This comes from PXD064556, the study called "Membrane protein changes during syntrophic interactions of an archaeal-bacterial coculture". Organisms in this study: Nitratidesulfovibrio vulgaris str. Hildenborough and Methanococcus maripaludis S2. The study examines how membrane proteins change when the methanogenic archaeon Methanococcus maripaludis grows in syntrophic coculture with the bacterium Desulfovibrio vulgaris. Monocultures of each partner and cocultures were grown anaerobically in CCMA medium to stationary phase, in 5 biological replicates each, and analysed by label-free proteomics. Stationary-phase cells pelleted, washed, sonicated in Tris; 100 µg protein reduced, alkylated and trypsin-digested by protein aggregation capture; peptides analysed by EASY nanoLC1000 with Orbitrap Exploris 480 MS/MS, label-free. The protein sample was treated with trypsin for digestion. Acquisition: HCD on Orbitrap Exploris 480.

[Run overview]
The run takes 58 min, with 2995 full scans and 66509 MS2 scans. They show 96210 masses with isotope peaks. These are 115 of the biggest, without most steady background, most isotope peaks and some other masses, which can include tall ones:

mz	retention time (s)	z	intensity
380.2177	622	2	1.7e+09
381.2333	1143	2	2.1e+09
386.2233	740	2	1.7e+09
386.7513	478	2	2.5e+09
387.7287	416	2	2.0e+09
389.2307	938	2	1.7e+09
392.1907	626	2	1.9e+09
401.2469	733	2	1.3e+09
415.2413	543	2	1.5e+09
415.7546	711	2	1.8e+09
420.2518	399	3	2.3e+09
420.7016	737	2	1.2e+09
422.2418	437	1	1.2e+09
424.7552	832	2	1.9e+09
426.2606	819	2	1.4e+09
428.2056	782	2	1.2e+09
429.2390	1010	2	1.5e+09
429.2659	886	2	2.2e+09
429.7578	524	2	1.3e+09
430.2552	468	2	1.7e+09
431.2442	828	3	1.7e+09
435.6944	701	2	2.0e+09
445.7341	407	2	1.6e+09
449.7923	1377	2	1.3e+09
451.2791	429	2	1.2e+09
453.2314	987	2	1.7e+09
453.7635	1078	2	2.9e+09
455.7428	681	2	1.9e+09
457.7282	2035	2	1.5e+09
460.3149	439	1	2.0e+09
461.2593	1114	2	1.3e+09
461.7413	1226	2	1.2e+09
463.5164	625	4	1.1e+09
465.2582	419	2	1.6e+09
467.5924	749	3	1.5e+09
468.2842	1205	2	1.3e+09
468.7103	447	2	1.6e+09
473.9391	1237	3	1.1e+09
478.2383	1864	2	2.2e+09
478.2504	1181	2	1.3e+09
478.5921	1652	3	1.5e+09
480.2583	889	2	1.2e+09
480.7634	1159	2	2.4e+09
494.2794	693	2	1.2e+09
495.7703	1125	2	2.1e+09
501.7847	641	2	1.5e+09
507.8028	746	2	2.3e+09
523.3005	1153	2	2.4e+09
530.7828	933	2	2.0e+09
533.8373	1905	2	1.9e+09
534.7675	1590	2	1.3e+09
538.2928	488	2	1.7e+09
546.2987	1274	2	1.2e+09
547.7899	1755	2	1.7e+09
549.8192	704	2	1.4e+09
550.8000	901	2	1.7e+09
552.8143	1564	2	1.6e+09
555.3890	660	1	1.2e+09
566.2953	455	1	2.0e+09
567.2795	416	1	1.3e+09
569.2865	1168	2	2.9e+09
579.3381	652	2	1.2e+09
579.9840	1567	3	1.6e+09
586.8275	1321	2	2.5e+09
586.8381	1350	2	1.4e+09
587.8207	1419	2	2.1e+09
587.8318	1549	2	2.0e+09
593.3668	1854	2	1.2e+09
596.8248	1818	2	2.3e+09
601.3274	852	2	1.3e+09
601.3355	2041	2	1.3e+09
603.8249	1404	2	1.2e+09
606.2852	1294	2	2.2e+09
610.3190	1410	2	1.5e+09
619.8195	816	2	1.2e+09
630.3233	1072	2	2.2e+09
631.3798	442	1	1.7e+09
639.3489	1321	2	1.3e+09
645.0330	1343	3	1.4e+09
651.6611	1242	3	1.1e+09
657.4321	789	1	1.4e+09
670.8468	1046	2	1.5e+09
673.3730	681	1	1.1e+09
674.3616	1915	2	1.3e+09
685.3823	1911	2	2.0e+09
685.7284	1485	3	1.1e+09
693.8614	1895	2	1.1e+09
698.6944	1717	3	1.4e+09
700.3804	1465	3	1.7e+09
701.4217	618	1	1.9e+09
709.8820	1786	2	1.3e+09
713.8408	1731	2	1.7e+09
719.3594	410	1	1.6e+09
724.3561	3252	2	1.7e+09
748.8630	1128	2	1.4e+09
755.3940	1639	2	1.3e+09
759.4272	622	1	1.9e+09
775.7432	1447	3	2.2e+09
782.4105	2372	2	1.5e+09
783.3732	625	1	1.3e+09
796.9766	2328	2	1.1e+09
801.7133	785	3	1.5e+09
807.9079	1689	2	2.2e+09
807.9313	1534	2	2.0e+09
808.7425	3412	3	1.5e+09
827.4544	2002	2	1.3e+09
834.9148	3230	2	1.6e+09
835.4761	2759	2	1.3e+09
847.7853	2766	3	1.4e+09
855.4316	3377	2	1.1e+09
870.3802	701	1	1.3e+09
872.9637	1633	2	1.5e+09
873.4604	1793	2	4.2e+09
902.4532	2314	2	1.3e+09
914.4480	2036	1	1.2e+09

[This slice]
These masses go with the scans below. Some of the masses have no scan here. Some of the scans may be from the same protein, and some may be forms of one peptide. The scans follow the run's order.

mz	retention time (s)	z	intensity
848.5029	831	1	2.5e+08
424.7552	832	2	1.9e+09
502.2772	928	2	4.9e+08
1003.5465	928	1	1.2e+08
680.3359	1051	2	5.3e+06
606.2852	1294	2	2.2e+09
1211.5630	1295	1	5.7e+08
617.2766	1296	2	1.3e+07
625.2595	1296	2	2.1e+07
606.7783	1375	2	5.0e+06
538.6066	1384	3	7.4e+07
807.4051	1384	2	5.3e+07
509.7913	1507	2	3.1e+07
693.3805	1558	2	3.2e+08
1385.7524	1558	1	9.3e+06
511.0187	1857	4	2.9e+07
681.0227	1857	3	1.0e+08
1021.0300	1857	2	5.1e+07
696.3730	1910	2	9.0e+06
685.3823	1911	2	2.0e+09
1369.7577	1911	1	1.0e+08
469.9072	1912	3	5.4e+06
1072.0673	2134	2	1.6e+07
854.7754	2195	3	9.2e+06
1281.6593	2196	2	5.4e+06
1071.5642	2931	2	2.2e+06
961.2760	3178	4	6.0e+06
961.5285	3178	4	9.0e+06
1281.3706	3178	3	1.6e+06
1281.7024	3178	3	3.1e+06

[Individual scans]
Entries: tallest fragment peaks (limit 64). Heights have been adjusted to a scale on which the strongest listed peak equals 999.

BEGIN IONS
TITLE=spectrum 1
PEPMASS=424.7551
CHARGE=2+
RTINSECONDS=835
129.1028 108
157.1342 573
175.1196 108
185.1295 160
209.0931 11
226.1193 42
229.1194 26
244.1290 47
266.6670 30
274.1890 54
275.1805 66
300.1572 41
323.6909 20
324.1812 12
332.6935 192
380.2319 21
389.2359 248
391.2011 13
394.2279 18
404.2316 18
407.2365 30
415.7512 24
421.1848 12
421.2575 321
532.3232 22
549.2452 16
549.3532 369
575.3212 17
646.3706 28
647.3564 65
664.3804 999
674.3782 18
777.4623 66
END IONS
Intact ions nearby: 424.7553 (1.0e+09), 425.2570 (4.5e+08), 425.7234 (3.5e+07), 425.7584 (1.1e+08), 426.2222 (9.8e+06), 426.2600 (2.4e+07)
Assigned peaks:
mz,ion
157.13,a2
175.12,y1
185.13,b2
229.12,int(LD)
244.13,int(DK)
266.67,y4-NH3 2+
274.19,y2
275.18,y4 2+
300.16,b3
323.69,y5-H2O 2+
324.18,y5-NH3 2+
332.69,y5 2+
380.23,y6-H2O 2+
389.24,y6 2+
391.20,int(DKF)
404.23,y3-NH3
415.75,parent-H2O 2+
421.26,y3
532.32,y4-NH3
549.35,y4
575.32,b5
646.37,y5-H2O
647.36,y5-NH3
664.38,y5
777.46,y6
Assignment: ALDKFVR
Certainty: very high
Source protein: OmpA family protein (DVU_1422, Q72C62, Nitratidesulfovibrio vulgaris)

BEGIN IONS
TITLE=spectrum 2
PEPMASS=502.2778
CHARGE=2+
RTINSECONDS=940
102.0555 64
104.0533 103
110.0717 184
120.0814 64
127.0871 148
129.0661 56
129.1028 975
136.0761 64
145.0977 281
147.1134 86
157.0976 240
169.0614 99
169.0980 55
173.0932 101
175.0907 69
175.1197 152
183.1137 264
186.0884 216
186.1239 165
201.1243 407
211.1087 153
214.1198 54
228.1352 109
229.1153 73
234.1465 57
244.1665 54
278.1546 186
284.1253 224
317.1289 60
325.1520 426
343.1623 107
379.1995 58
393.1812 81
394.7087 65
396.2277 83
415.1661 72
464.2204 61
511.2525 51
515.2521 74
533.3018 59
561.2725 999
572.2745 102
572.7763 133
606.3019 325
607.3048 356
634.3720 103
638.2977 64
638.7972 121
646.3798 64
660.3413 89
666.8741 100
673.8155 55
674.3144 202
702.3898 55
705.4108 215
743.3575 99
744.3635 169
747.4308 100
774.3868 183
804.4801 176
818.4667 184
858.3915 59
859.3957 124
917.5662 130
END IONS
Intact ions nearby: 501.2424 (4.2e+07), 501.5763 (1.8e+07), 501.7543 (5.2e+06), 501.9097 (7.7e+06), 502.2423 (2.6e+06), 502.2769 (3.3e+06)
Assigned peaks:
mz,ion
129.10,y1-H2O
147.11,y1
169.06,b2-NH3
186.09,b2
234.15,y2
533.30,y5
646.38,y6
747.43,y7
818.47,y8
Assignment: GQATLDAISK
Certainty: high
Source protein: OmpA family protein (DVU_1422, Q72C62, Nitratidesulfovibrio vulgaris)
Another precursor seems to contribute: EVNVPADMK (2+), giving y2 278.15, b3 343.16, y3 393.18, y4 464.22, y5 561.27, y6 660.34, y7 774.39

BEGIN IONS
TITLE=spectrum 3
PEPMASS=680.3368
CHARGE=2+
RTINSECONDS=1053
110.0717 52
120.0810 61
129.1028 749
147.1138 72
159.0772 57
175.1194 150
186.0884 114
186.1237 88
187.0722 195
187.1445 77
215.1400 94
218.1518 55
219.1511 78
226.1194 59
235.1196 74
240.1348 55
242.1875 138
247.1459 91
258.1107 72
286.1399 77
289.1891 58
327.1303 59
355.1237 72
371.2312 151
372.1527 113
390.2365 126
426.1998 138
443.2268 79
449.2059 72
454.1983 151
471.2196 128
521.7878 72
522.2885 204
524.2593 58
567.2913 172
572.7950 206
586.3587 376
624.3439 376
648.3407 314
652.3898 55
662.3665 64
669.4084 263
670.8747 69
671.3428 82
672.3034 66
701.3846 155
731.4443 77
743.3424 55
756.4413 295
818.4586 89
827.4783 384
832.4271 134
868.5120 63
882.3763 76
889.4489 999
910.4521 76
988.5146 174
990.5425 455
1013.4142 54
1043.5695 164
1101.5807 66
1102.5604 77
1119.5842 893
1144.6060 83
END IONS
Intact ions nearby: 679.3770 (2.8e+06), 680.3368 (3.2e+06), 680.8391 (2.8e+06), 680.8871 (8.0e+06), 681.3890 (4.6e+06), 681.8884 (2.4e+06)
Assigned peaks:
mz,ion
129.10,y1-H2O
147.11,y1
159.08,a2
187.07,b2
218.15,y2
258.11,b3
289.19,y3
355.12,b4-NH3
372.15,b4
390.24,y4
443.23,a5
454.20,b5-NH3
471.22,b5
586.36,y6
701.38,y7
832.43,y8
889.45,y9
988.51,y10
1102.56,y11
Assignment: GEANVGMDPVTAAK
Certainty: very high
Source protein: OmpA family protein (DVU_1422, Q72C62, Nitratidesulfovibrio vulgaris)

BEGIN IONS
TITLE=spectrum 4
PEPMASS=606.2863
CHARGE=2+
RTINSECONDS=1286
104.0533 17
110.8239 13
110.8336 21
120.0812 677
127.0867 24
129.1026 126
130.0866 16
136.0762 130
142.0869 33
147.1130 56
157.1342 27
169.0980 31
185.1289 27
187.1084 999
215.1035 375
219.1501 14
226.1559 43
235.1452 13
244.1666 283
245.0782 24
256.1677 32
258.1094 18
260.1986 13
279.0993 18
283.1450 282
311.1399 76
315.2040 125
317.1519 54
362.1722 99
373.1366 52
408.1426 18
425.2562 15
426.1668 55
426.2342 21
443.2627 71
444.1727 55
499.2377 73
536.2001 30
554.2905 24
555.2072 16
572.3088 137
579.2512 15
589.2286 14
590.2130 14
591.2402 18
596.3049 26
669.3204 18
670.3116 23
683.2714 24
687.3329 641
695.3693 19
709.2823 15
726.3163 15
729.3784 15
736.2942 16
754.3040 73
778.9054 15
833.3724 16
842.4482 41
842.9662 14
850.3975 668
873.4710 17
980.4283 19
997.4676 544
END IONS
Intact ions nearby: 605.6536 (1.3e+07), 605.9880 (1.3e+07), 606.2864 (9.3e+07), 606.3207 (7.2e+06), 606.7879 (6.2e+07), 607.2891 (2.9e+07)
Assigned peaks:
mz,ion
120.08,imm(F)
129.10,y1-H2O
130.09,y1-NH3
136.08,imm(Y)
147.11,y1
169.10,int(AP)
187.11,a2
215.10,b2
226.16,y2-H2O
244.17,y2
245.08,int(DE)
258.11,int(EQ)
279.10,int(YD)
283.15,int(FY-CO)
311.14,int(FY)
315.20,y3
362.17,b3
373.14,int(DEQ)
408.14,int(YDE)
426.17,int(FYD)
426.23,y4-NH3
443.26,y4
444.17,int(DEQA)
499.24,y8 2+
536.20,int(YDEQ)
554.29,y5-H2O
555.21,int(FYDE)
572.31,y5
669.32,y6-H2O
670.31,y6-NH3
687.33,y6
833.37,y7-NH3
850.40,y7
997.47,y8
Assignment: DVFYDEQAPK
Certainty: very high
Source protein: OmpA family protein (DVU_1422, Q72C62, Nitratidesulfovibrio vulgaris)

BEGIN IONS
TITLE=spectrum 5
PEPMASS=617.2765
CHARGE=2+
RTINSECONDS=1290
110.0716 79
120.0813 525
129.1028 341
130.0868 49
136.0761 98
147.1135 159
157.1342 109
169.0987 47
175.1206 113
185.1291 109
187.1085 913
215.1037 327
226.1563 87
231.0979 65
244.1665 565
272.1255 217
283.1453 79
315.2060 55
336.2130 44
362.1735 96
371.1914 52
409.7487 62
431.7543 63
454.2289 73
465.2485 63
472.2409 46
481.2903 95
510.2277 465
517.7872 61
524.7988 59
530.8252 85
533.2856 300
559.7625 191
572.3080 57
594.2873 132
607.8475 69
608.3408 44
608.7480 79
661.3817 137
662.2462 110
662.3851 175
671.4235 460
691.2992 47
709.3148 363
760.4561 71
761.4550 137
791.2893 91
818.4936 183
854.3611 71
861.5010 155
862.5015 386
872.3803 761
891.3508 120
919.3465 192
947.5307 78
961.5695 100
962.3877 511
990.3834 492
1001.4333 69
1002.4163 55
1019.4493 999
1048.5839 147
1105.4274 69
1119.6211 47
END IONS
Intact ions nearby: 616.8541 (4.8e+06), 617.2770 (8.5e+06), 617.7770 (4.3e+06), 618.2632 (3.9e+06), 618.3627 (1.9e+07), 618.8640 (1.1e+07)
Against scan 4, this peptide measures about 21.98 Da heavier. Shared peaks include that scan's b2, b3, y1, y2, y3 and y5. Shifted by that mass, divided by the ion's charge: that scan's y6 to 709.31, y7 to 872.38, y8 to 1019.45, y8 2+ to 510.23.
Assigned peaks:
mz,ion
120.08,imm(F)
129.10,y1-H2O
130.09,y1-NH3
136.08,imm(Y)
147.11,y1
169.10,int(AP)
187.11,a2
215.10,b2
226.16,y2-H2O
244.17,y2
315.21,y3
362.17,b3
510.23,y8 2+
559.76,y9 2+
572.31,y5
662.25,b5
691.30,y6-H2O
709.31,y6
791.29,b6
854.36,y7-H2O
872.38,y7
891.35,a7
919.35,b7
962.39,a8
990.38,b8
1001.43,y8-H2O
1002.42,y8-NH3
1019.45,y8
Assignment: DVFYDEQAPK with a sodium ion in place of a proton (+21.982 Da); the site is not settled
Certainty: high
Source protein: OmpA family protein (DVU_1422, Q72C62, Nitratidesulfovibrio vulgaris)

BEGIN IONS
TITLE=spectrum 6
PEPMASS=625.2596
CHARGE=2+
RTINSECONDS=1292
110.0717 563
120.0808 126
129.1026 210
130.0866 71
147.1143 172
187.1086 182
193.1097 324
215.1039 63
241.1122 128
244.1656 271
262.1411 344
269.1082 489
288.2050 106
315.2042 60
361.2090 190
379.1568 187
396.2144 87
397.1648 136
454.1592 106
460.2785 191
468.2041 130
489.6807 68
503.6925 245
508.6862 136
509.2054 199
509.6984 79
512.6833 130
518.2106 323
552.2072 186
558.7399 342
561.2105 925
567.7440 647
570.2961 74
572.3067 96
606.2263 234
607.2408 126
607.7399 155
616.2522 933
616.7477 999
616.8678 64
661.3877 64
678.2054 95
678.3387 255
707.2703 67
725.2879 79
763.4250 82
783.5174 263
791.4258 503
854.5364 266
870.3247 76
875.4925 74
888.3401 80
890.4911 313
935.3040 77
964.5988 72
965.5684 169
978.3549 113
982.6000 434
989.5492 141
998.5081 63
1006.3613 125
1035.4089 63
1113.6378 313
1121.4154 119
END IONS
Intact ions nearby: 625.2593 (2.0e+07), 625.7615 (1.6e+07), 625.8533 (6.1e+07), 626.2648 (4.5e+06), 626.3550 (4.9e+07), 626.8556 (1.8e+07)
Against scan 4, this peptide measures about 37.95 Da heavier. Recurring here: scan 4's b2, y1, y2, y3 and y5. Moved by the same mass, divided by the ion's charge: scan 4's y6 to 725.29, y7 to 888.34, y8 to 1035.41, y8 2+ to 518.21.
Assigned peaks:
mz,ion
120.08,imm(F)
129.10,y1-H2O
130.09,y1-NH3
147.11,y1
187.11,a2
215.10,b2
244.17,y2
315.20,y3
509.21,y8-H2O 2+
509.70,y8-NH3 2+
518.21,y8 2+
558.74,y9-H2O 2+
567.74,y9 2+
572.31,y5
616.25,parent-H2O 2+
616.75,parent-NH3 2+
678.21,b5
707.27,y6-H2O
725.29,y6
870.32,y7-H2O
888.34,y7
935.30,b7
978.35,a8
1006.36,b8
1035.41,y8
Assignment: DVFYDEQAPK with a calcium ion in place of two protons (+37.947 Da); the site is not settled
Certainty: high
Source protein: OmpA family protein (DVU_1422, Q72C62, Nitratidesulfovibrio vulgaris)

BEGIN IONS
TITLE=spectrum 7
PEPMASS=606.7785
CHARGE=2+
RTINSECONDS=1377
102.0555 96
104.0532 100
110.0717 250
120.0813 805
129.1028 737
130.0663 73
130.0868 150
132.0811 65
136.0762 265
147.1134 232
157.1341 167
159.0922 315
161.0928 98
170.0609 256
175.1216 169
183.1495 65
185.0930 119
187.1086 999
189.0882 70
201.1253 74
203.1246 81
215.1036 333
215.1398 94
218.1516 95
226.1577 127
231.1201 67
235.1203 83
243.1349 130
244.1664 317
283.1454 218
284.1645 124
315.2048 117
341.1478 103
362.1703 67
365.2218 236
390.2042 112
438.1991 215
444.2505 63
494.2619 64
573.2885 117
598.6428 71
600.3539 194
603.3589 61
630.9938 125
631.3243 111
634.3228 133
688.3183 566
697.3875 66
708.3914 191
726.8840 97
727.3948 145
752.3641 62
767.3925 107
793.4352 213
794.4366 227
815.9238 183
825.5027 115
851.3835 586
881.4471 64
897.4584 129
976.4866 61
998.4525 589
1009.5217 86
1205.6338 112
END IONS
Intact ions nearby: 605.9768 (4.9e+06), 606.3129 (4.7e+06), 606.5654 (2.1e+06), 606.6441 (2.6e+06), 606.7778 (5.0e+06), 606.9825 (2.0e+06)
Compared with scan 4, the neutral mass is about 0.98 Da heavier. Recurring here: scan 4's b2, b3, y1, y2 and y3. Moved by the same mass: that scan's y4 to 444.25, y5 to 573.29, y6 to 688.32, y7 to 851.38, y8 to 998.45.
Assigned peaks:
mz,ion
102.06,imm(E)
120.08,imm(F)
129.10,y1-H2O
130.09,y1-NH3
136.08,imm(Y)
147.11,y1
187.11,a2
215.10,b2
226.16,y2-H2O
244.17,y2
315.20,y3
362.17,b3
444.25,y4
573.29,y5
688.32,y6
851.38,y7
998.45,y8
Assignment: DVFYDEQ(+0.98)APK
Certainty: very high
Source protein: OmpA family protein (DVU_1422, Q72C62, Nitratidesulfovibrio vulgaris)

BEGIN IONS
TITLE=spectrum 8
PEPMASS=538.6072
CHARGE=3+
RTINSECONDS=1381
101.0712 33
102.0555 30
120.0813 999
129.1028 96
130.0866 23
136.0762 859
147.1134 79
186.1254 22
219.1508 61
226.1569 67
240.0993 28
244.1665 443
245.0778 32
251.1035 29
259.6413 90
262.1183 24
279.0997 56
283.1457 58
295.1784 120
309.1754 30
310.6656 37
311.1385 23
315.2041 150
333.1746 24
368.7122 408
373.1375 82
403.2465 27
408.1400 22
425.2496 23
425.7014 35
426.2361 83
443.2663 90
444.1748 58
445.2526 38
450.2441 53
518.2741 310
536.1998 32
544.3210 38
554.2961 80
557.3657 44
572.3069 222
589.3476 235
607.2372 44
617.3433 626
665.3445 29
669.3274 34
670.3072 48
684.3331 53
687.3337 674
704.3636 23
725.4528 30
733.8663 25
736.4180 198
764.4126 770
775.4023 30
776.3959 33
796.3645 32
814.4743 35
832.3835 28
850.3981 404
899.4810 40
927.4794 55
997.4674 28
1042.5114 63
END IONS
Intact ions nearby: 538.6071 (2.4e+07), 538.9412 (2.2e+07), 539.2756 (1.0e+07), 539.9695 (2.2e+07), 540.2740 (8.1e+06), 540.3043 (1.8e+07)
Compared with scan 4, the neutral mass is about 402.24 Da heavier. Recurring here: scan 4's y1, y2, y3, y4, y5, y6, y7 and y8. Shifted by that mass: that scan's b2 to 617.34 (b5 here), b3 to 764.41 (b6 here).
Assigned peaks:
mz,ion
101.07,imm(Q)
102.06,imm(E)
120.08,imm(F)
129.10,y1-H2O
130.09,y1-NH3
136.08,imm(Y)
147.11,y1
219.15,a2
226.16,y2-H2O
244.17,y2
245.08,int(DE)
251.10,int(YD-CO)
259.64,b4 2+
279.10,int(YD)
283.15,int(FY-CO)
309.18,b5 2+
311.14,int(FY)
315.20,y3
373.14,int(DEQ)
403.25,b3
408.14,int(YDE)
425.25,y4-H2O
425.70,y7 2+
426.24,y4-NH3
443.27,y4
444.17,int(DEQA)
518.27,b4
536.20,int(YDEQ)
554.30,y5-H2O
572.31,y5
589.35,a5
617.34,b5
669.33,y6-H2O
670.31,y6-NH3
684.33,y11 2+
687.33,y6
733.87,y12 2+
736.42,a6
764.41,b6
832.38,y7-H2O
850.40,y7
899.48,a7
927.48,b7
997.47,y8
1042.51,b8
Assignment: FVRDVFYDEQAPK
Certainty: very high
Source protein: OmpA family protein (DVU_1422, Q72C62, Nitratidesulfovibrio vulgaris)

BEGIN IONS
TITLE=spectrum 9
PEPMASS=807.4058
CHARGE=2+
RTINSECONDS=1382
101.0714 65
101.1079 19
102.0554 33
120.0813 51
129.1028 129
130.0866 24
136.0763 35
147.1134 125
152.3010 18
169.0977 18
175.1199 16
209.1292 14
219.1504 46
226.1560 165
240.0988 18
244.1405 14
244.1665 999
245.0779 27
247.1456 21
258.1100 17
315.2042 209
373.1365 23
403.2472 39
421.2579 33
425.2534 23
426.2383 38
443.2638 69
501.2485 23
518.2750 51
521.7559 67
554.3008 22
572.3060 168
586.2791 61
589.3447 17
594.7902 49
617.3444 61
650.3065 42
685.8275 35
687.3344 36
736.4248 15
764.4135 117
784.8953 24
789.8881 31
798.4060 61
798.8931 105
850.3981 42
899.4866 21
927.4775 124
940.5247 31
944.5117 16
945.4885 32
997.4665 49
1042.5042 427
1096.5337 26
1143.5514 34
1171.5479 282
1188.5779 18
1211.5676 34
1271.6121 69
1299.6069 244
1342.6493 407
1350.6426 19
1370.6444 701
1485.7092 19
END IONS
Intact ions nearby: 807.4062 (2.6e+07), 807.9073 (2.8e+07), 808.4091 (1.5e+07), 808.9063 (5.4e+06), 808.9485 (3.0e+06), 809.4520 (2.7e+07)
The same neutral mass as scan 8, in a different charge state and at about the same time. Shared peaks include that scan's y1, y2, y3, y4, y5, y6, y7 and y8.
Assigned peaks:
mz,ion
101.07,imm(Q)
101.11,imm(K)
102.06,imm(E)
120.08,imm(F)
129.10,y1-H2O
130.09,y1-NH3
136.08,imm(Y)
147.11,y1
169.10,int(AP)
219.15,a2
226.16,y2-H2O
240.10,int(EQ-H2O)
244.17,y2
245.08,int(DE)
247.15,b2
258.11,int(EQ)
315.20,y3
373.14,int(DEQ)
403.25,b3
425.25,y4-H2O
426.24,y4-NH3
443.26,y4
501.25,b4-NH3
518.28,b4
521.76,b8 2+
554.30,y5-H2O
572.31,y5
586.28,b9 2+
589.34,a5
617.34,b5
650.31,b10 2+
685.83,b11 2+
687.33,y6
764.41,b6
798.41,parent-H2O 2+
798.89,parent-NH3 2+
850.40,y7
899.49,a7
927.48,b7
997.47,y8
1042.50,b8
1096.53,y9
1143.55,a9
1171.55,b9
1211.57,y10
1271.61,a10
1299.61,b10
1342.65,a11
1350.64,y11-NH3
1370.64,b11
Assignment: FVRDVFYDEQAPK
Certainty: very high
Source protein: OmpA family protein (DVU_1422, Q72C62, Nitratidesulfovibrio vulgaris)

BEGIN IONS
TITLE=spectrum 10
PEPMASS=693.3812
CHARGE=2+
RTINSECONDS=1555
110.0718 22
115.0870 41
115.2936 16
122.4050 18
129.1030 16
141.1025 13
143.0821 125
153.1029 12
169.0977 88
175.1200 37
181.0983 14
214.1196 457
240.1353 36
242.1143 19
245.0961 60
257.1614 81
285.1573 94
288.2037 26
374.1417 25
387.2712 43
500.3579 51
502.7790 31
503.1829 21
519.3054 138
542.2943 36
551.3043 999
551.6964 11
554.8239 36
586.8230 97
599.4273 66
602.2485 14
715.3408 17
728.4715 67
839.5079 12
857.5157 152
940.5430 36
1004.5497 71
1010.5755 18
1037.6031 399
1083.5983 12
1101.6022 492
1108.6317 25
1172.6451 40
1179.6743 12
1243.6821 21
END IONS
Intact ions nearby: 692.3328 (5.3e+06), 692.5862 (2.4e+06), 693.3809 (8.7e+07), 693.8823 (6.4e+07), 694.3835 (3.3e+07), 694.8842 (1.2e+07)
Assigned peaks:
mz,ion
115.09,a2
141.10,int(AP-CO)
143.08,b2
169.10,int(AP)
175.12,y1
214.12,b3
240.14,int(AAP)
245.10,int(PM(+15.99))
257.16,a4
285.16,b4
288.20,y2
374.14,int(PM(+15.99)E)
387.27,y3
500.36,y4
502.78,y8 2+
503.18,int(PM(+15.99)EE)
519.31,y9-CH4SO 2+
542.29,y9-H2O 2+
551.30,y9 2+
554.82,y10-CH4SO 2+
586.82,y10 2+
599.43,y5
602.25,int(PM(+15.99)EEV)
715.34,int(PM(+15.99)EEVI)
728.47,y6
839.51,y7-H2O
857.52,y7
1004.55,y8
1037.60,y9-CH4SO
1083.60,y9-H2O
1101.60,y9
1172.65,y10
1179.67,y11-CH4SO
1243.68,y11
Assignment: AAAAPM(+15.99)EEVIVLR
Certainty: very high
Source protein: OmpA family protein (DVU_1422, Q72C62, Nitratidesulfovibrio vulgaris)

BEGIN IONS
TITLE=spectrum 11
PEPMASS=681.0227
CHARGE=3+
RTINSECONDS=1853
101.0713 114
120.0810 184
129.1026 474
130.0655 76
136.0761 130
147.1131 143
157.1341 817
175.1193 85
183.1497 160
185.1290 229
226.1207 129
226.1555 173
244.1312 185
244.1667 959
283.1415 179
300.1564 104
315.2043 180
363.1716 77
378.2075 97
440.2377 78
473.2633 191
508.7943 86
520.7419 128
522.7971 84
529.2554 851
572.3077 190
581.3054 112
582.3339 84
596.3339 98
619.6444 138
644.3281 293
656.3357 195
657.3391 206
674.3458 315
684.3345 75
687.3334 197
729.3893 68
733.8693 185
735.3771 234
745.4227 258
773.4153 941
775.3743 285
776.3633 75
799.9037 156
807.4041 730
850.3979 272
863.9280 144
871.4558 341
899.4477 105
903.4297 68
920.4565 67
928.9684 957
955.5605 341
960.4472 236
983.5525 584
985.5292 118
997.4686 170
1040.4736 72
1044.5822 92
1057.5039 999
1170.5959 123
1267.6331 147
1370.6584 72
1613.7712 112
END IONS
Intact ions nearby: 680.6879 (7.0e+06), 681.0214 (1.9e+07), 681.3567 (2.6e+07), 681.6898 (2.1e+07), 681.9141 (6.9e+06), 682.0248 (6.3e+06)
Relative to scan 8, this peptide measures about 427.25 Da heavier. The peaks in common include that scan's y2, y3, y5, y6, y7, y8, y11 2+ and y12 2+. Shifted by that mass, divided by the ion's charge: that scan's b4 2+ to 473.26 (b8 2+ here), b5 to 1044.58 (b9 here), b5 2+ to 522.80 (b9 2+ here).
Assigned peaks:
mz,ion
101.07,imm(Q)
120.08,imm(F)
129.10,y1-H2O
136.08,imm(Y)
147.11,y1
157.13,a2
185.13,b2
226.16,y2-H2O
244.13,int(DK)
244.17,y2
300.16,b3
315.20,y3
473.26,b8 2+
522.80,b9 2+
572.31,y5
581.31,y14 3+
596.33,b10 2+
619.64,y15 3+
657.34,y16 3+
684.33,y11 2+
687.33,y6
733.87,y12 2+
735.38,b12 2+
799.90,b13 2+
807.40,y13 2+
850.40,y7
863.93,b14 2+
871.46,y14 2+
899.45,b15 2+
920.46,y15-NH3 2+
928.97,y15 2+
997.47,y8
1044.58,b9
Assignment: ALDKFVRDVFYDEQAPK
Certainty: very high
Source protein: OmpA family protein (DVU_1422, Q72C62, Nitratidesulfovibrio vulgaris)
Another precursor seems to contribute: RVMWTVPLPGQMGFHQR (3+), giving y1 175.12, y3 440.24, y5 644.33, b5 674.35, b6 773.42, y6 775.37, y7 903.43, y8 960.45, b8 983.55, y9 1057.50, y10 1170.60, y11 1267.63

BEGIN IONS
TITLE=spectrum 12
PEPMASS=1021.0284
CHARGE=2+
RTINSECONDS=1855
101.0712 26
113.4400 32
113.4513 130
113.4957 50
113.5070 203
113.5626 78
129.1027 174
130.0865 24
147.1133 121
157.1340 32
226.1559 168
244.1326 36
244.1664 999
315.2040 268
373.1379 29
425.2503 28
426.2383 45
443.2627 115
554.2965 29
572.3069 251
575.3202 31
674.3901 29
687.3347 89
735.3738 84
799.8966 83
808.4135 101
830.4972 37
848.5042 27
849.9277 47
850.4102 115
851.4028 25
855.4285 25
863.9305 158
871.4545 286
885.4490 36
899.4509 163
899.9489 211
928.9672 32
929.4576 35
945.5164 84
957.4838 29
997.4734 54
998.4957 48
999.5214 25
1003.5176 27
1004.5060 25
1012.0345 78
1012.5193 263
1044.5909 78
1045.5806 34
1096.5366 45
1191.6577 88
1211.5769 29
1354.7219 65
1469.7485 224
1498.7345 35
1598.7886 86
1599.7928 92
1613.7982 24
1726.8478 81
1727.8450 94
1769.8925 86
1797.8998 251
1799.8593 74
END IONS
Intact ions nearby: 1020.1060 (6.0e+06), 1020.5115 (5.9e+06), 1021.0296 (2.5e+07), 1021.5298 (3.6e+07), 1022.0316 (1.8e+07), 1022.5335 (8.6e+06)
Same neutral mass as scan 11, in a different charge state and at about the same time. The peaks in common include that scan's y1, y2, y3, y5, y6, y8, y14 2+ and y15 2+.
Assigned peaks:
mz,ion
101.07,imm(Q)
129.10,y1-H2O
130.09,y1-NH3
147.11,y1
157.13,a2
226.16,y2-H2O
244.13,int(DK)
244.17,y2
315.20,y3
373.14,int(DEQ)
425.25,y4-H2O
426.24,y4-NH3
443.26,y4
554.30,y5-H2O
572.31,y5
575.32,b5
674.39,b6
687.33,y6
735.37,b12 2+
799.90,b13 2+
830.50,b7
863.93,b14 2+
871.45,y14 2+
899.45,b15 2+
899.95,b15 2+ iso1
928.97,y15 2+
945.52,b8
997.47,y8
1012.03,parent-H2O 2+
1012.52,parent-NH3 2+
1044.59,b9
1096.54,y9
1191.66,b10
1211.58,y10
1354.72,b11
1469.75,b12
1598.79,b13
1599.79,b13 iso1
1613.80,y13
1726.85,b14
1727.85,b14 iso1
1769.89,a15
1797.90,b15
Assignment: ALDKFVRDVFYDEQAPK
Certainty: very high
Source protein: OmpA family protein (DVU_1422, Q72C62, Nitratidesulfovibrio vulgaris)

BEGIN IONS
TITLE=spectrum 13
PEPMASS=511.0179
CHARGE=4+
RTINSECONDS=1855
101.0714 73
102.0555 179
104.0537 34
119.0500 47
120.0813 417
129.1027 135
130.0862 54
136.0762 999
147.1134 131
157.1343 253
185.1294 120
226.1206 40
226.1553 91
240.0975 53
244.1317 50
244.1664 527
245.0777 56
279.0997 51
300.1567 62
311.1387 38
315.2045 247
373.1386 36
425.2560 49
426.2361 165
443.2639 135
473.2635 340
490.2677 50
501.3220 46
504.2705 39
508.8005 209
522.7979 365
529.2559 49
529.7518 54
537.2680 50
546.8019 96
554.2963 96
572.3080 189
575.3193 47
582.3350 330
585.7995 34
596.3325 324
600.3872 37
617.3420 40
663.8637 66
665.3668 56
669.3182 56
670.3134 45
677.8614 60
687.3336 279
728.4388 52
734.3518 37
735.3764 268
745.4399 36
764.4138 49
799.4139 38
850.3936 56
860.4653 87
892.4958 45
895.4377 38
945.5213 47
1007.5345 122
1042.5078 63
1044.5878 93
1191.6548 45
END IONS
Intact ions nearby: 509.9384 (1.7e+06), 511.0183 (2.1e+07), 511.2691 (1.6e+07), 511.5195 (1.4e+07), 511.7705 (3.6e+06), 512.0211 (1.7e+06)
The same neutral mass as scan 12, in a different charge state and at about the same time. Recurring here: scan 12's b10, b12 2+, y1, y2, y3, y4, y5 and y6.
Assigned peaks:
mz,ion
101.07,imm(Q)
102.06,imm(E)
120.08,imm(F)
129.10,y1-H2O
130.09,y1-NH3
136.08,imm(Y)
147.11,y1
157.13,a2
185.13,b2
226.16,y2-H2O
244.13,int(DK)
244.17,y2
245.08,int(DE)
279.10,int(YD)
300.16,b3
311.14,int(FY)
315.20,y3
373.14,int(DEQ)
425.26,y4-H2O
426.24,y4-NH3
443.26,y4
473.26,b8 2+
490.27,int(DKFV)
522.80,b9 2+
554.30,y5-H2O
572.31,y5
575.32,b5
596.33,b10 2+
669.32,y6-H2O
670.31,y6-NH3
677.86,b11 2+
687.33,y6
735.38,b12 2+
850.39,y7
945.52,b8
1044.59,b9
1191.65,b10
Assignment: ALDKFVRDVFYDEQAPK
Certainty: very high
Source protein: OmpA family protein (DVU_1422, Q72C62, Nitratidesulfovibrio vulgaris)

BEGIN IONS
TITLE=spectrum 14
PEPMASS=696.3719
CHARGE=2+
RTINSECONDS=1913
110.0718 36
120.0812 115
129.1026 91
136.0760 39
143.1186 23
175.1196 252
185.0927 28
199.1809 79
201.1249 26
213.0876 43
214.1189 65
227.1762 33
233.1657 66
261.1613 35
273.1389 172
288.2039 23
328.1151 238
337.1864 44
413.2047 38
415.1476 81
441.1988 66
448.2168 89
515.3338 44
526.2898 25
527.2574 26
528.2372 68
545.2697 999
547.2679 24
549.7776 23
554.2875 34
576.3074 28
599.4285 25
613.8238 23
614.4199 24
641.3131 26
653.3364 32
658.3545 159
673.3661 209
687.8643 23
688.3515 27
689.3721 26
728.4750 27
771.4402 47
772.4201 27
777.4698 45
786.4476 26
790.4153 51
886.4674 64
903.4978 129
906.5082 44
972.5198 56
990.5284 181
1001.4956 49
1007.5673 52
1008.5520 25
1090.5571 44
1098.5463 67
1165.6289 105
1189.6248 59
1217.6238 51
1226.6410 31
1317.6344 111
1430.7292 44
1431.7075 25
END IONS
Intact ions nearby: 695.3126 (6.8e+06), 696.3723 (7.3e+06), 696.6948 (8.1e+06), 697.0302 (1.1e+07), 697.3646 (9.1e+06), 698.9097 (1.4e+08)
Assigned peaks:
mz,ion
175.12,y1
214.12,b3
288.20,y2
599.43,y5
687.86,parent-NH3 2+
728.48,y6
1090.56,y9-NH3
1189.62,a12
1217.62,b12
Assignment: AAAAPMEEVIVLR + a sodium ion in place of a proton (+21.982 Da) (site open)
Certainty: low
Source protein: OmpA family protein (DVU_1422, Q72C62, Nitratidesulfovibrio vulgaris), if the peptide is right

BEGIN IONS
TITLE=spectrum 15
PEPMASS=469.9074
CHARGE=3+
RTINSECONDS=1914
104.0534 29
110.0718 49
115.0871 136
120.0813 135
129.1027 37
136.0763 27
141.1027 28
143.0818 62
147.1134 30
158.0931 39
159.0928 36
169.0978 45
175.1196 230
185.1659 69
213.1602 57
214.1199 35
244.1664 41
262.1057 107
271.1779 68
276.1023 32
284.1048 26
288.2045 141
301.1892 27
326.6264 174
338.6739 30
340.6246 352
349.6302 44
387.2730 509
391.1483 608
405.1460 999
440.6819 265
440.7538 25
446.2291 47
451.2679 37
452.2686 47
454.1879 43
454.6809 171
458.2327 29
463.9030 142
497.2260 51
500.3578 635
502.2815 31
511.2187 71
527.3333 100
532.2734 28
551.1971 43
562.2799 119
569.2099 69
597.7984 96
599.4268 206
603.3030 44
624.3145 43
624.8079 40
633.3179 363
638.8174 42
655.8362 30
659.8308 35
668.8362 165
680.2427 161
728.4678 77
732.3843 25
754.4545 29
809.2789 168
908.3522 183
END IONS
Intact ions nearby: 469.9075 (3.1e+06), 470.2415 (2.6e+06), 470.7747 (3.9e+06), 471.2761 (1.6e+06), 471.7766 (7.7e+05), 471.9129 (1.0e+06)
Relative to scan 10, the neutral mass is about 21.95 Da heavier. The peaks in common include scan 10's b2, b3, y1, y2, y3, y4, y5 and y6. Moved by the same mass, divided by the ion's charge: scan 10's y9 2+ to 562.28, y10 2+ to 597.80.
Assigned peaks:
mz,ion
104.05,imm(M)
115.09,a2
141.10,int(AP-CO)
143.08,b2
158.09,y1-NH3
169.10,int(AP)
175.12,y1
185.17,int(VI-CO)
213.16,int(VI)
214.12,b3
271.18,y2-NH3
288.20,y2
387.27,y3
446.23,y12 3+
463.90,parent-H2O 3+
500.36,y4
562.28,y9 2+
597.80,y10 2+
599.43,y5
624.31,y11-H2O 2+
624.81,y11-NH3 2+
633.32,y11 2+
659.83,y12-H2O 2+
668.84,y12 2+
680.24,b7
728.47,y6
809.28,b8
908.35,b9
Assignment: AAAAPMEEVIVLR with a calcium ion in place of two protons (+37.947 Da); the site is not settled
Certainty: high
Source protein: OmpA family protein (DVU_1422, Q72C62, Nitratidesulfovibrio vulgaris)

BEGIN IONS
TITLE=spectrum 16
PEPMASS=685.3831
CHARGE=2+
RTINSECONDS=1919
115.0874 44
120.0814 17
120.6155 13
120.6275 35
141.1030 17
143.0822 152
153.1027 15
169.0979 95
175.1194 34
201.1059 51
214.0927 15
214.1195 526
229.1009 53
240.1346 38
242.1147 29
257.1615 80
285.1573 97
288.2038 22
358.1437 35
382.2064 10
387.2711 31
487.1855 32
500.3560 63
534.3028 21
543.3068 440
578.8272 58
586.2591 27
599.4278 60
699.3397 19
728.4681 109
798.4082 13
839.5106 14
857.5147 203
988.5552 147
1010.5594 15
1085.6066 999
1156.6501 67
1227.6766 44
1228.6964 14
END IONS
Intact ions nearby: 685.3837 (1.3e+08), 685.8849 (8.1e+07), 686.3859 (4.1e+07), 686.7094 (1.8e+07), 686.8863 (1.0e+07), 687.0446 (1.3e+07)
Against scan 10, this peptide measures about 16.00 Da lighter. The peaks in common include scan 10's b4, y1, y2, y3, y4, y5, y6 and y7. Shifted by that mass, divided by the ion's charge: that scan's y8 to 988.56, y9 to 1085.61, y9 2+ to 543.31, y10 to 1156.65, y10 2+ to 578.83.
Assigned peaks:
mz,ion
115.09,a2
141.10,int(AP-CO)
143.08,b2
169.10,int(AP)
175.12,y1
201.11,int(PM-CO)
214.12,b3
229.10,int(PM)
240.13,int(AAP)
257.16,a4
285.16,b4
288.20,y2
358.14,int(PME)
382.21,b5
387.27,y3
487.19,int(PMEE)
500.36,y4
534.30,y9-H2O 2+
543.31,y9 2+
578.83,y10 2+
586.26,int(PMEEV)
599.43,y5
699.34,int(PMEEVI)
728.47,y6
839.51,y7-H2O
857.51,y7
988.56,y8
1085.61,y9
1156.65,y10
1227.68,y11
Assignment: AAAAPMEEVIVLR
Certainty: very high
Source protein: OmpA family protein (DVU_1422, Q72C62, Nitratidesulfovibrio vulgaris)

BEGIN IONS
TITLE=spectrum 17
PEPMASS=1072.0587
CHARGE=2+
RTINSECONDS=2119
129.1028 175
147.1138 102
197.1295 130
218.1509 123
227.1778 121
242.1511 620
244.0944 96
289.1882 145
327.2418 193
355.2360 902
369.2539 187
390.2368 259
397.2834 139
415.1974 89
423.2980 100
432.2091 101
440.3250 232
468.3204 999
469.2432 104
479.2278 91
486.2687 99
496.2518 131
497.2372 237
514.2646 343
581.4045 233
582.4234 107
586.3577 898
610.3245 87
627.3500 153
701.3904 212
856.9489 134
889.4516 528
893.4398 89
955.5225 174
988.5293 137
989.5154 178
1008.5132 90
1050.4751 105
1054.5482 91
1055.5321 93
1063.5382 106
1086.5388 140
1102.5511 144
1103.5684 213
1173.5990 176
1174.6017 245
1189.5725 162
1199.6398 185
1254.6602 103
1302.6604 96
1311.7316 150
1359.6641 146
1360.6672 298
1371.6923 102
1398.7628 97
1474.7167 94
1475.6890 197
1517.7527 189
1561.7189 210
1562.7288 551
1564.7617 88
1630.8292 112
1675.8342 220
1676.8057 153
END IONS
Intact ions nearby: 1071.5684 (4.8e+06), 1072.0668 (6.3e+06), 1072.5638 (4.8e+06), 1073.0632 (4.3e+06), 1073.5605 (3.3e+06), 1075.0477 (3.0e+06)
Assigned peaks: nothing assigned
Assignment: unknown

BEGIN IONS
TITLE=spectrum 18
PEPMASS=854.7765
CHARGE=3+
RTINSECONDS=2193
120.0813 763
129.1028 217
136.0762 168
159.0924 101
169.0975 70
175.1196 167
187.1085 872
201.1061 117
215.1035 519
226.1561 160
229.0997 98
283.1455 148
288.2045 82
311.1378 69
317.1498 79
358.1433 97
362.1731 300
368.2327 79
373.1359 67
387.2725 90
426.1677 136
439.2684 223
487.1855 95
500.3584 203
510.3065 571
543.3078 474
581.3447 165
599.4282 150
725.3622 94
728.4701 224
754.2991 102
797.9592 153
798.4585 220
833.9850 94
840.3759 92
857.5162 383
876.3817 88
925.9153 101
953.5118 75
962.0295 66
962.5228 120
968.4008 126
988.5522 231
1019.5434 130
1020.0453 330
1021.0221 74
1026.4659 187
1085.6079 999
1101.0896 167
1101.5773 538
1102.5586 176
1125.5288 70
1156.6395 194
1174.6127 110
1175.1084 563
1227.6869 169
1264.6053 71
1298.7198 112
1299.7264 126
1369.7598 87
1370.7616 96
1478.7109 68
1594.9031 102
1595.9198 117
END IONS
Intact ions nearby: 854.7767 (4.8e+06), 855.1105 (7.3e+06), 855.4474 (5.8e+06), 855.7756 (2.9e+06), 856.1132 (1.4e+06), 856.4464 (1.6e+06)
Relative to scan 16, the neutral mass is about 1192.56 Da heavier. The peaks in common include that scan's y5, y6, y7, y8, y9, y9 2+, y10 and y11.
Assigned peaks:
mz,ion
120.08,imm(F)
136.08,imm(Y)
169.10,int(AP)
175.12,y1
187.11,a2
201.11,int(PM-CO)
215.10,b2
226.16,int(PK)
229.10,int(PM)
288.20,y2
358.14,int(PME)
362.17,b3
368.23,int(APKA)
373.14,int(DEQ)
387.27,y3
426.17,int(FYD)
439.27,int(PKAAA)
487.19,int(PMEE)
500.36,y4
510.31,int(PKAAAA)
543.31,y9 2+
599.43,y5
728.47,y6
797.96,y15 2+
798.46,y15 2+ iso1
857.52,y7
953.51,y18-NH3 2+
962.03,y18 2+
962.52,y18 2+ iso1
968.40,b8
988.55,y8
1019.54,y19 2+
1085.61,y9
1156.64,y10
1174.61,y21 2+
1227.69,y11
1264.61,b11
1298.72,y12
1299.73,y12 iso1
1369.76,y13
1370.76,y13 iso1
1594.90,y15
1595.92,y15 iso1
Assignment: DVFYDEQAPKAAAAPMEEVIVLR
Certainty: very high
Source protein: OmpA family protein (DVU_1422, Q72C62, Nitratidesulfovibrio vulgaris)

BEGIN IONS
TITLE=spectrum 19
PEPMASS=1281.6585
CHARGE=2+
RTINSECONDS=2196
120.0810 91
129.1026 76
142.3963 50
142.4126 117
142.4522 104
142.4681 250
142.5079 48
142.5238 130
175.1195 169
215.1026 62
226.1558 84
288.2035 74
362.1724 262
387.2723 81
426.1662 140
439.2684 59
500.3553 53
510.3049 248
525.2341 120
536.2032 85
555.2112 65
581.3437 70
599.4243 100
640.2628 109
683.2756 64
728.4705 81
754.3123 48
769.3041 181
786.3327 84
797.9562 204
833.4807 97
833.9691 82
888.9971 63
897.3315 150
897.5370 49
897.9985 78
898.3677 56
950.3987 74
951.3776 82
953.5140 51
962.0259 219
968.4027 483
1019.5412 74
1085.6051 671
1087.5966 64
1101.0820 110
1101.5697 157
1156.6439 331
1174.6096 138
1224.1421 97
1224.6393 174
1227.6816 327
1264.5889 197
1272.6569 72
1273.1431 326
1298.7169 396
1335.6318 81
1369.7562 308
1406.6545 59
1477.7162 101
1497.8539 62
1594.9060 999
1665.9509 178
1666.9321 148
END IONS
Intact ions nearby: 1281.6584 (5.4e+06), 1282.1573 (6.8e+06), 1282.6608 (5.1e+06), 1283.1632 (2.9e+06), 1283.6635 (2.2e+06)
The same neutral mass as scan 18, in a different charge state and at about the same time. Recurring here: scan 18's y11, y12, y13, y15, y15 2+, y18 2+, y19 2+ and y21 2+.
Assigned peaks:
mz,ion
120.08,imm(F)
175.12,y1
215.10,b2
226.16,int(PK)
288.20,y2
362.17,b3
387.27,y3
426.17,int(FYD)
439.27,int(PKAAA)
500.36,y4
510.30,int(PKAAAA)
525.23,b4
536.20,int(YDEQ)
555.21,int(FYDE)
599.42,y5
640.26,b5
728.47,y6
769.30,b6
797.96,y15 2+
833.48,y16 2+
889.00,y17-NH3 2+
950.40,b8-H2O
951.38,b8-NH3
953.51,y18-NH3 2+
962.03,y18 2+
968.40,b8
1019.54,y19 2+
1085.61,y9
1101.08,y20 2+
1156.64,y10
1174.61,y21 2+
1224.14,y22 2+
1224.64,y22 2+ iso1
1227.68,y11
1264.59,b11
1272.66,parent-H2O 2+
1273.14,parent-NH3 2+
1298.72,y12
1335.63,b12
1369.76,y13
1406.65,b13
1477.72,b14
1497.85,y14
1594.91,y15
1665.95,y16
Assignment: DVFYDEQAPKAAAAPMEEVIVLR
Certainty: very high
Source protein: OmpA family protein (DVU_1422, Q72C62, Nitratidesulfovibrio vulgaris)

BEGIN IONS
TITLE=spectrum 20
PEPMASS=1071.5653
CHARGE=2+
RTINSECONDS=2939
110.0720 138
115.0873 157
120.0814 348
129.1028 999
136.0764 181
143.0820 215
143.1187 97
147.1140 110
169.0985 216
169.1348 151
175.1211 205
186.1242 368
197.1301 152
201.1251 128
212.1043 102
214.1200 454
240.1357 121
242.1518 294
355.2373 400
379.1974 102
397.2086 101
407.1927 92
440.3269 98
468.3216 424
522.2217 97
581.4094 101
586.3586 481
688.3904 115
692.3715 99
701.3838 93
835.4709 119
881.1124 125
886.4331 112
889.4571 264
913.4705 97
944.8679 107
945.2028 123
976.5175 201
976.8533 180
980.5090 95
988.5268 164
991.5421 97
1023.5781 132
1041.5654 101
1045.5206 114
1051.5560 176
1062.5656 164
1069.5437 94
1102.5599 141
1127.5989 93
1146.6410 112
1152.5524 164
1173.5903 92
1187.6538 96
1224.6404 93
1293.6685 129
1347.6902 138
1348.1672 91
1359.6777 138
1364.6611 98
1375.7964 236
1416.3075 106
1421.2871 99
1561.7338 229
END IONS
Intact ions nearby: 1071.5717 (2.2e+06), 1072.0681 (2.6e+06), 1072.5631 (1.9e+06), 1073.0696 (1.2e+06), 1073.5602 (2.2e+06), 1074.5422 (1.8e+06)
Against scan 3, this peptide measures about 782.46 Da heavier. The peaks in common include that scan's y1, y6, y7, y9, y10 and y11.
Assigned peaks:
mz,ion
115.09,a2
129.10,y1-H2O
143.08,b2
147.11,y1
201.13,y2-NH3
242.15,b3
355.24,b4
440.33,a5
468.32,b5
581.41,b6
586.36,y6
701.38,y7
889.46,y9
988.53,y10
991.54,y20-H2O 2+
1062.57,parent-H2O 2+
1102.56,y11
1173.59,y12
1293.67,b14-NH3
1359.68,y14
1561.73,y16
Assignment: AAVILISDGEANVGMDPVTAAK
Certainty: very high
Source protein: OmpA family protein (DVU_1422, Q72C62, Nitratidesulfovibrio vulgaris)

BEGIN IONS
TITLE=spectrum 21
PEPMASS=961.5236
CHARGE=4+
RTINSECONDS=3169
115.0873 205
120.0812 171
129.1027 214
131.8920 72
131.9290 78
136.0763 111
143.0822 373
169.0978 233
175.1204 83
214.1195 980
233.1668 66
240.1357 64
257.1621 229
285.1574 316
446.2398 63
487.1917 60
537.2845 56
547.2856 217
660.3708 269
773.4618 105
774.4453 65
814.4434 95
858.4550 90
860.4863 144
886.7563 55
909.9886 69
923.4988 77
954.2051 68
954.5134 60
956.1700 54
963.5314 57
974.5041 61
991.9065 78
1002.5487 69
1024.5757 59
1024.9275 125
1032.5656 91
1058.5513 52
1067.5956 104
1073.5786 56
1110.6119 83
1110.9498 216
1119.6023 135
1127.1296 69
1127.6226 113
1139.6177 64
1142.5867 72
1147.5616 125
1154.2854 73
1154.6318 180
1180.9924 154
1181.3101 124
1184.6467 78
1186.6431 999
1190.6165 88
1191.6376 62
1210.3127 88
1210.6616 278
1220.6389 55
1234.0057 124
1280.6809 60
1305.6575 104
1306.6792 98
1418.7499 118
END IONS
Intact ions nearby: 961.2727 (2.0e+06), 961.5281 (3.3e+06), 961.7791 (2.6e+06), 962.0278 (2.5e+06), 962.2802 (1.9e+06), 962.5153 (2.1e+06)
Assigned peaks:
mz,ion
115.09,a2
120.08,imm(F)
143.08,b2
169.10,int(AP)
175.12,y1
214.12,b3
240.14,int(AAP)
257.16,a4
285.16,b4
446.24,y4
547.29,y5
660.37,y6
773.46,y7
860.49,y8
909.99,y18 2+
1024.58,y29 3+
1032.57,y10
1067.60,y30 3+
1110.61,y31 3+
1110.95,y31 3+ iso1
1119.60,y11
1139.62,y22 2+
1154.29,y32 3+
1186.64,y33 3+
1190.62,y12
1210.31,y34 3+
1234.01,y35 3+
1305.66,y13
1418.75,y14
Assignment: AAAAPMEEVIVLRNVQFALNSAKLDASATSILTEAAR at M+1
Certainty: high
Could also be: AAAAPMEEVIVLRN(+0.98)VQFALNSAKLDASATSILTEAAR - very low
Source protein: OmpA family protein (DVU_1422, Q72C62, Nitratidesulfovibrio vulgaris)

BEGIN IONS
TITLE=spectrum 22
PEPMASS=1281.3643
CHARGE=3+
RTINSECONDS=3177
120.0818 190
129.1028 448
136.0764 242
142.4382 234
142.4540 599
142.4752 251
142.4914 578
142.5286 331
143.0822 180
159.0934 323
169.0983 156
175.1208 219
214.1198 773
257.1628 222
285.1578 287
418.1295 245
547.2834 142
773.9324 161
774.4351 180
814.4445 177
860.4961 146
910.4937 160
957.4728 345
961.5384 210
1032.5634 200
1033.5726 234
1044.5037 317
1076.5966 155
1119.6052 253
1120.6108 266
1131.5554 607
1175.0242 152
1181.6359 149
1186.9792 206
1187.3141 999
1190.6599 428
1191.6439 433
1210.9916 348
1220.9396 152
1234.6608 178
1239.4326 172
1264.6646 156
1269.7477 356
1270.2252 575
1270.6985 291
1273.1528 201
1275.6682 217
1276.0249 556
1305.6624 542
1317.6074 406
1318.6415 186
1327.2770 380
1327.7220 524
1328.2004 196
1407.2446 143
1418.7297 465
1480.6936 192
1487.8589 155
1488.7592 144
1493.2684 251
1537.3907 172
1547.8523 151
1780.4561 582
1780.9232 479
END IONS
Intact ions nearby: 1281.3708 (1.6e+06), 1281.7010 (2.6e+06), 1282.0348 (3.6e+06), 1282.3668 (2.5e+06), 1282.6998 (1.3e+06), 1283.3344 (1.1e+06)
Compared with scan 16, the neutral mass is about 2472.32 Da heavier. Recurring here: that scan's b2, b3, b4 and y1.
Assigned peaks:
mz,ion
120.08,imm(F)
143.08,b2
175.12,y1
214.12,b3
257.16,a4
285.16,b4
547.28,y5
773.93,y15 2+
774.44,b15-NH3 2+
860.50,y8
961.54,y9
1032.56,y10
1033.57,y10 iso1
1119.61,y11
1120.61,y11 iso1
1190.66,y12
1275.67,parent-NH3 3+
1305.66,y13
1418.73,y14
1547.85,b15-NH3
Assignment: AAAAPMEEVIVLRNVQFALNSAKLDASATSILTEAAR
Certainty: high
Source protein: OmpA family protein (DVU_1422, Q72C62, Nitratidesulfovibrio vulgaris)

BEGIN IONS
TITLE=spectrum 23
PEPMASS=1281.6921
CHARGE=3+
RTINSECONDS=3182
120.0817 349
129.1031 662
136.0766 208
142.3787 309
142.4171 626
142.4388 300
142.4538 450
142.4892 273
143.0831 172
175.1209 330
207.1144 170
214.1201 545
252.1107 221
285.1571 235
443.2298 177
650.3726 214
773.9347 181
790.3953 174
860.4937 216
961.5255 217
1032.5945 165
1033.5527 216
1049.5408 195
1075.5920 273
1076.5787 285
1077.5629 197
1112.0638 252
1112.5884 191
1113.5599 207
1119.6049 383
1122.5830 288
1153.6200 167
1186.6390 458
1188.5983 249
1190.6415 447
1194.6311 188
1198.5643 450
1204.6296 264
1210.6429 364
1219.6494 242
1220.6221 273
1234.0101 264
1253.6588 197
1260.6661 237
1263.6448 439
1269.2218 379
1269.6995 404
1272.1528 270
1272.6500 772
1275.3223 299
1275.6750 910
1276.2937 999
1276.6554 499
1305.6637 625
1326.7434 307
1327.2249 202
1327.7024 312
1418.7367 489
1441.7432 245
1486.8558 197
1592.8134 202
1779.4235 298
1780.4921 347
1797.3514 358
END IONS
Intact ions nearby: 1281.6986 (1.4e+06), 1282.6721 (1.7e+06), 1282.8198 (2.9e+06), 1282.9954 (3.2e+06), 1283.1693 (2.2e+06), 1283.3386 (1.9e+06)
Assigned peaks:
mz,ion
120.08,imm(F)
143.08,b2
175.12,y1
214.12,b3
285.16,b4
773.93,y15 2+
860.49,y8
961.53,y9
1032.59,y10
1075.59,y21 2+
1119.60,y11
1190.64,y12
1204.63,b23-NH3 2+
1260.67,b24-H2O 2+
1269.70,b24 2+
1275.68,parent-H2O 3+
1305.66,y13
1327.22,b25 2+
1418.74,y14
1441.74,b28 2+
Assignment: AAAAPMEEVIVLRN(+0.98)VQFALNSAKLDASATSILTEAAR
Certainty: very low
Could also be: AAAAPMEEVIVLRNVQFALNSAKLDASATSILTEAAR at M+1 - very low; AAAAPMEEVIVLRNVQ(+0.98)FALNSAKLDASATSILTEAAR - very low; AAAAPMEEVIVLRNVQFALN(+0.98)SAKLDASATSILTEAAR - very low
Source protein: OmpA family protein (DVU_1422, Q72C62, Nitratidesulfovibrio vulgaris), if the peptide is right

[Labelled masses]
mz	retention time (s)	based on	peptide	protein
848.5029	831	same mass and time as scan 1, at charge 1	ALDKFVR	OmpA family protein (Q72C62)
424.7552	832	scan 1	ALDKFVR	OmpA family protein (Q72C62)
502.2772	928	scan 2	GQATLDAISK	OmpA family protein (Q72C62)
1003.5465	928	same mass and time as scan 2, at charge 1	GQATLDAISK	OmpA family protein (Q72C62)
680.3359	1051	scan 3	GEANVGMDPVTAAK	OmpA family protein (Q72C62)
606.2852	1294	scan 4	DVFYDEQAPK	OmpA family protein (Q72C62)
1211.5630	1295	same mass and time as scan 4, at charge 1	DVFYDEQAPK	OmpA family protein (Q72C62)
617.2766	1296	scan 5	DVFYDEQAPK plus a sodium ion in place of a proton (+21.982 Da), site not determined	OmpA family protein (Q72C62)
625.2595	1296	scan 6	DVFYDEQAPK with a calcium ion in place of two protons (+37.947 Da); the site is not settled	OmpA family protein (Q72C62)
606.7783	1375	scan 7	DVFYDEQ(+0.98)APK	OmpA family protein (Q72C62)
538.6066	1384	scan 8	FVRDVFYDEQAPK	OmpA family protein (Q72C62)
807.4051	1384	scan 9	FVRDVFYDEQAPK	OmpA family protein (Q72C62)
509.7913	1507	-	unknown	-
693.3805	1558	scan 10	AAAAPM(+15.99)EEVIVLR	OmpA family protein (Q72C62)
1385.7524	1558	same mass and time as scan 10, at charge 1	AAAAPM(+15.99)EEVIVLR	OmpA family protein (Q72C62)
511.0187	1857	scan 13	ALDKFVRDVFYDEQAPK	OmpA family protein (Q72C62)
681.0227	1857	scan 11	ALDKFVRDVFYDEQAPK	OmpA family protein (Q72C62)
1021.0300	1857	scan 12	ALDKFVRDVFYDEQAPK	OmpA family protein (Q72C62)
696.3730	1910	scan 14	AAAAPMEEVIVLR plus a sodium ion in place of a proton (+21.982 Da), site not determined (only a guess)	OmpA family protein (Q72C62), if the peptide is right
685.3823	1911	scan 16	AAAAPMEEVIVLR	OmpA family protein (Q72C62)
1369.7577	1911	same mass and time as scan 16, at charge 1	AAAAPMEEVIVLR	OmpA family protein (Q72C62)
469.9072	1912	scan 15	AAAAPMEEVIVLR plus a calcium ion in place of two protons (+37.947 Da), site not determined	OmpA family protein (Q72C62)
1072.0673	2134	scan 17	unknown	-
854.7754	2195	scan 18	DVFYDEQAPKAAAAPMEEVIVLR	OmpA family protein (Q72C62)
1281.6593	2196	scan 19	DVFYDEQAPKAAAAPMEEVIVLR	OmpA family protein (Q72C62)
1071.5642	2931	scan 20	AAVILISDGEANVGMDPVTAAK	OmpA family protein (Q72C62)
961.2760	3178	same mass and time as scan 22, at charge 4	AAAAPMEEVIVLRNVQFALNSAKLDASATSILTEAAR	OmpA family protein (Q72C62)
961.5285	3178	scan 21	AAAAPMEEVIVLRNVQFALNSAKLDASATSILTEAAR at M+1	OmpA family protein (Q72C62)
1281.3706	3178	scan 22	AAAAPMEEVIVLRNVQFALNSAKLDASATSILTEAAR	OmpA family protein (Q72C62)
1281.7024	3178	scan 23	AAAAPMEEVIVLRN(+0.98)VQFALNSAKLDASATSILTEAAR (only a guess)	OmpA family protein (Q72C62), if the peptide is right

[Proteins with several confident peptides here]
- Scans 1, 2, 3, 4, 5, 6, 7, 8, 9, 10, 11, 12, 13, 15, 16, 18, 19, 20, 21 and 22: 10 peptides of OmpA family protein (DVU_1422, Q72C62, Nitratidesulfovibrio vulgaris). These scans cover residues 153-174, 195-204 and 223-276 of its 357 residues. Scans 14 and 23 may belong here too.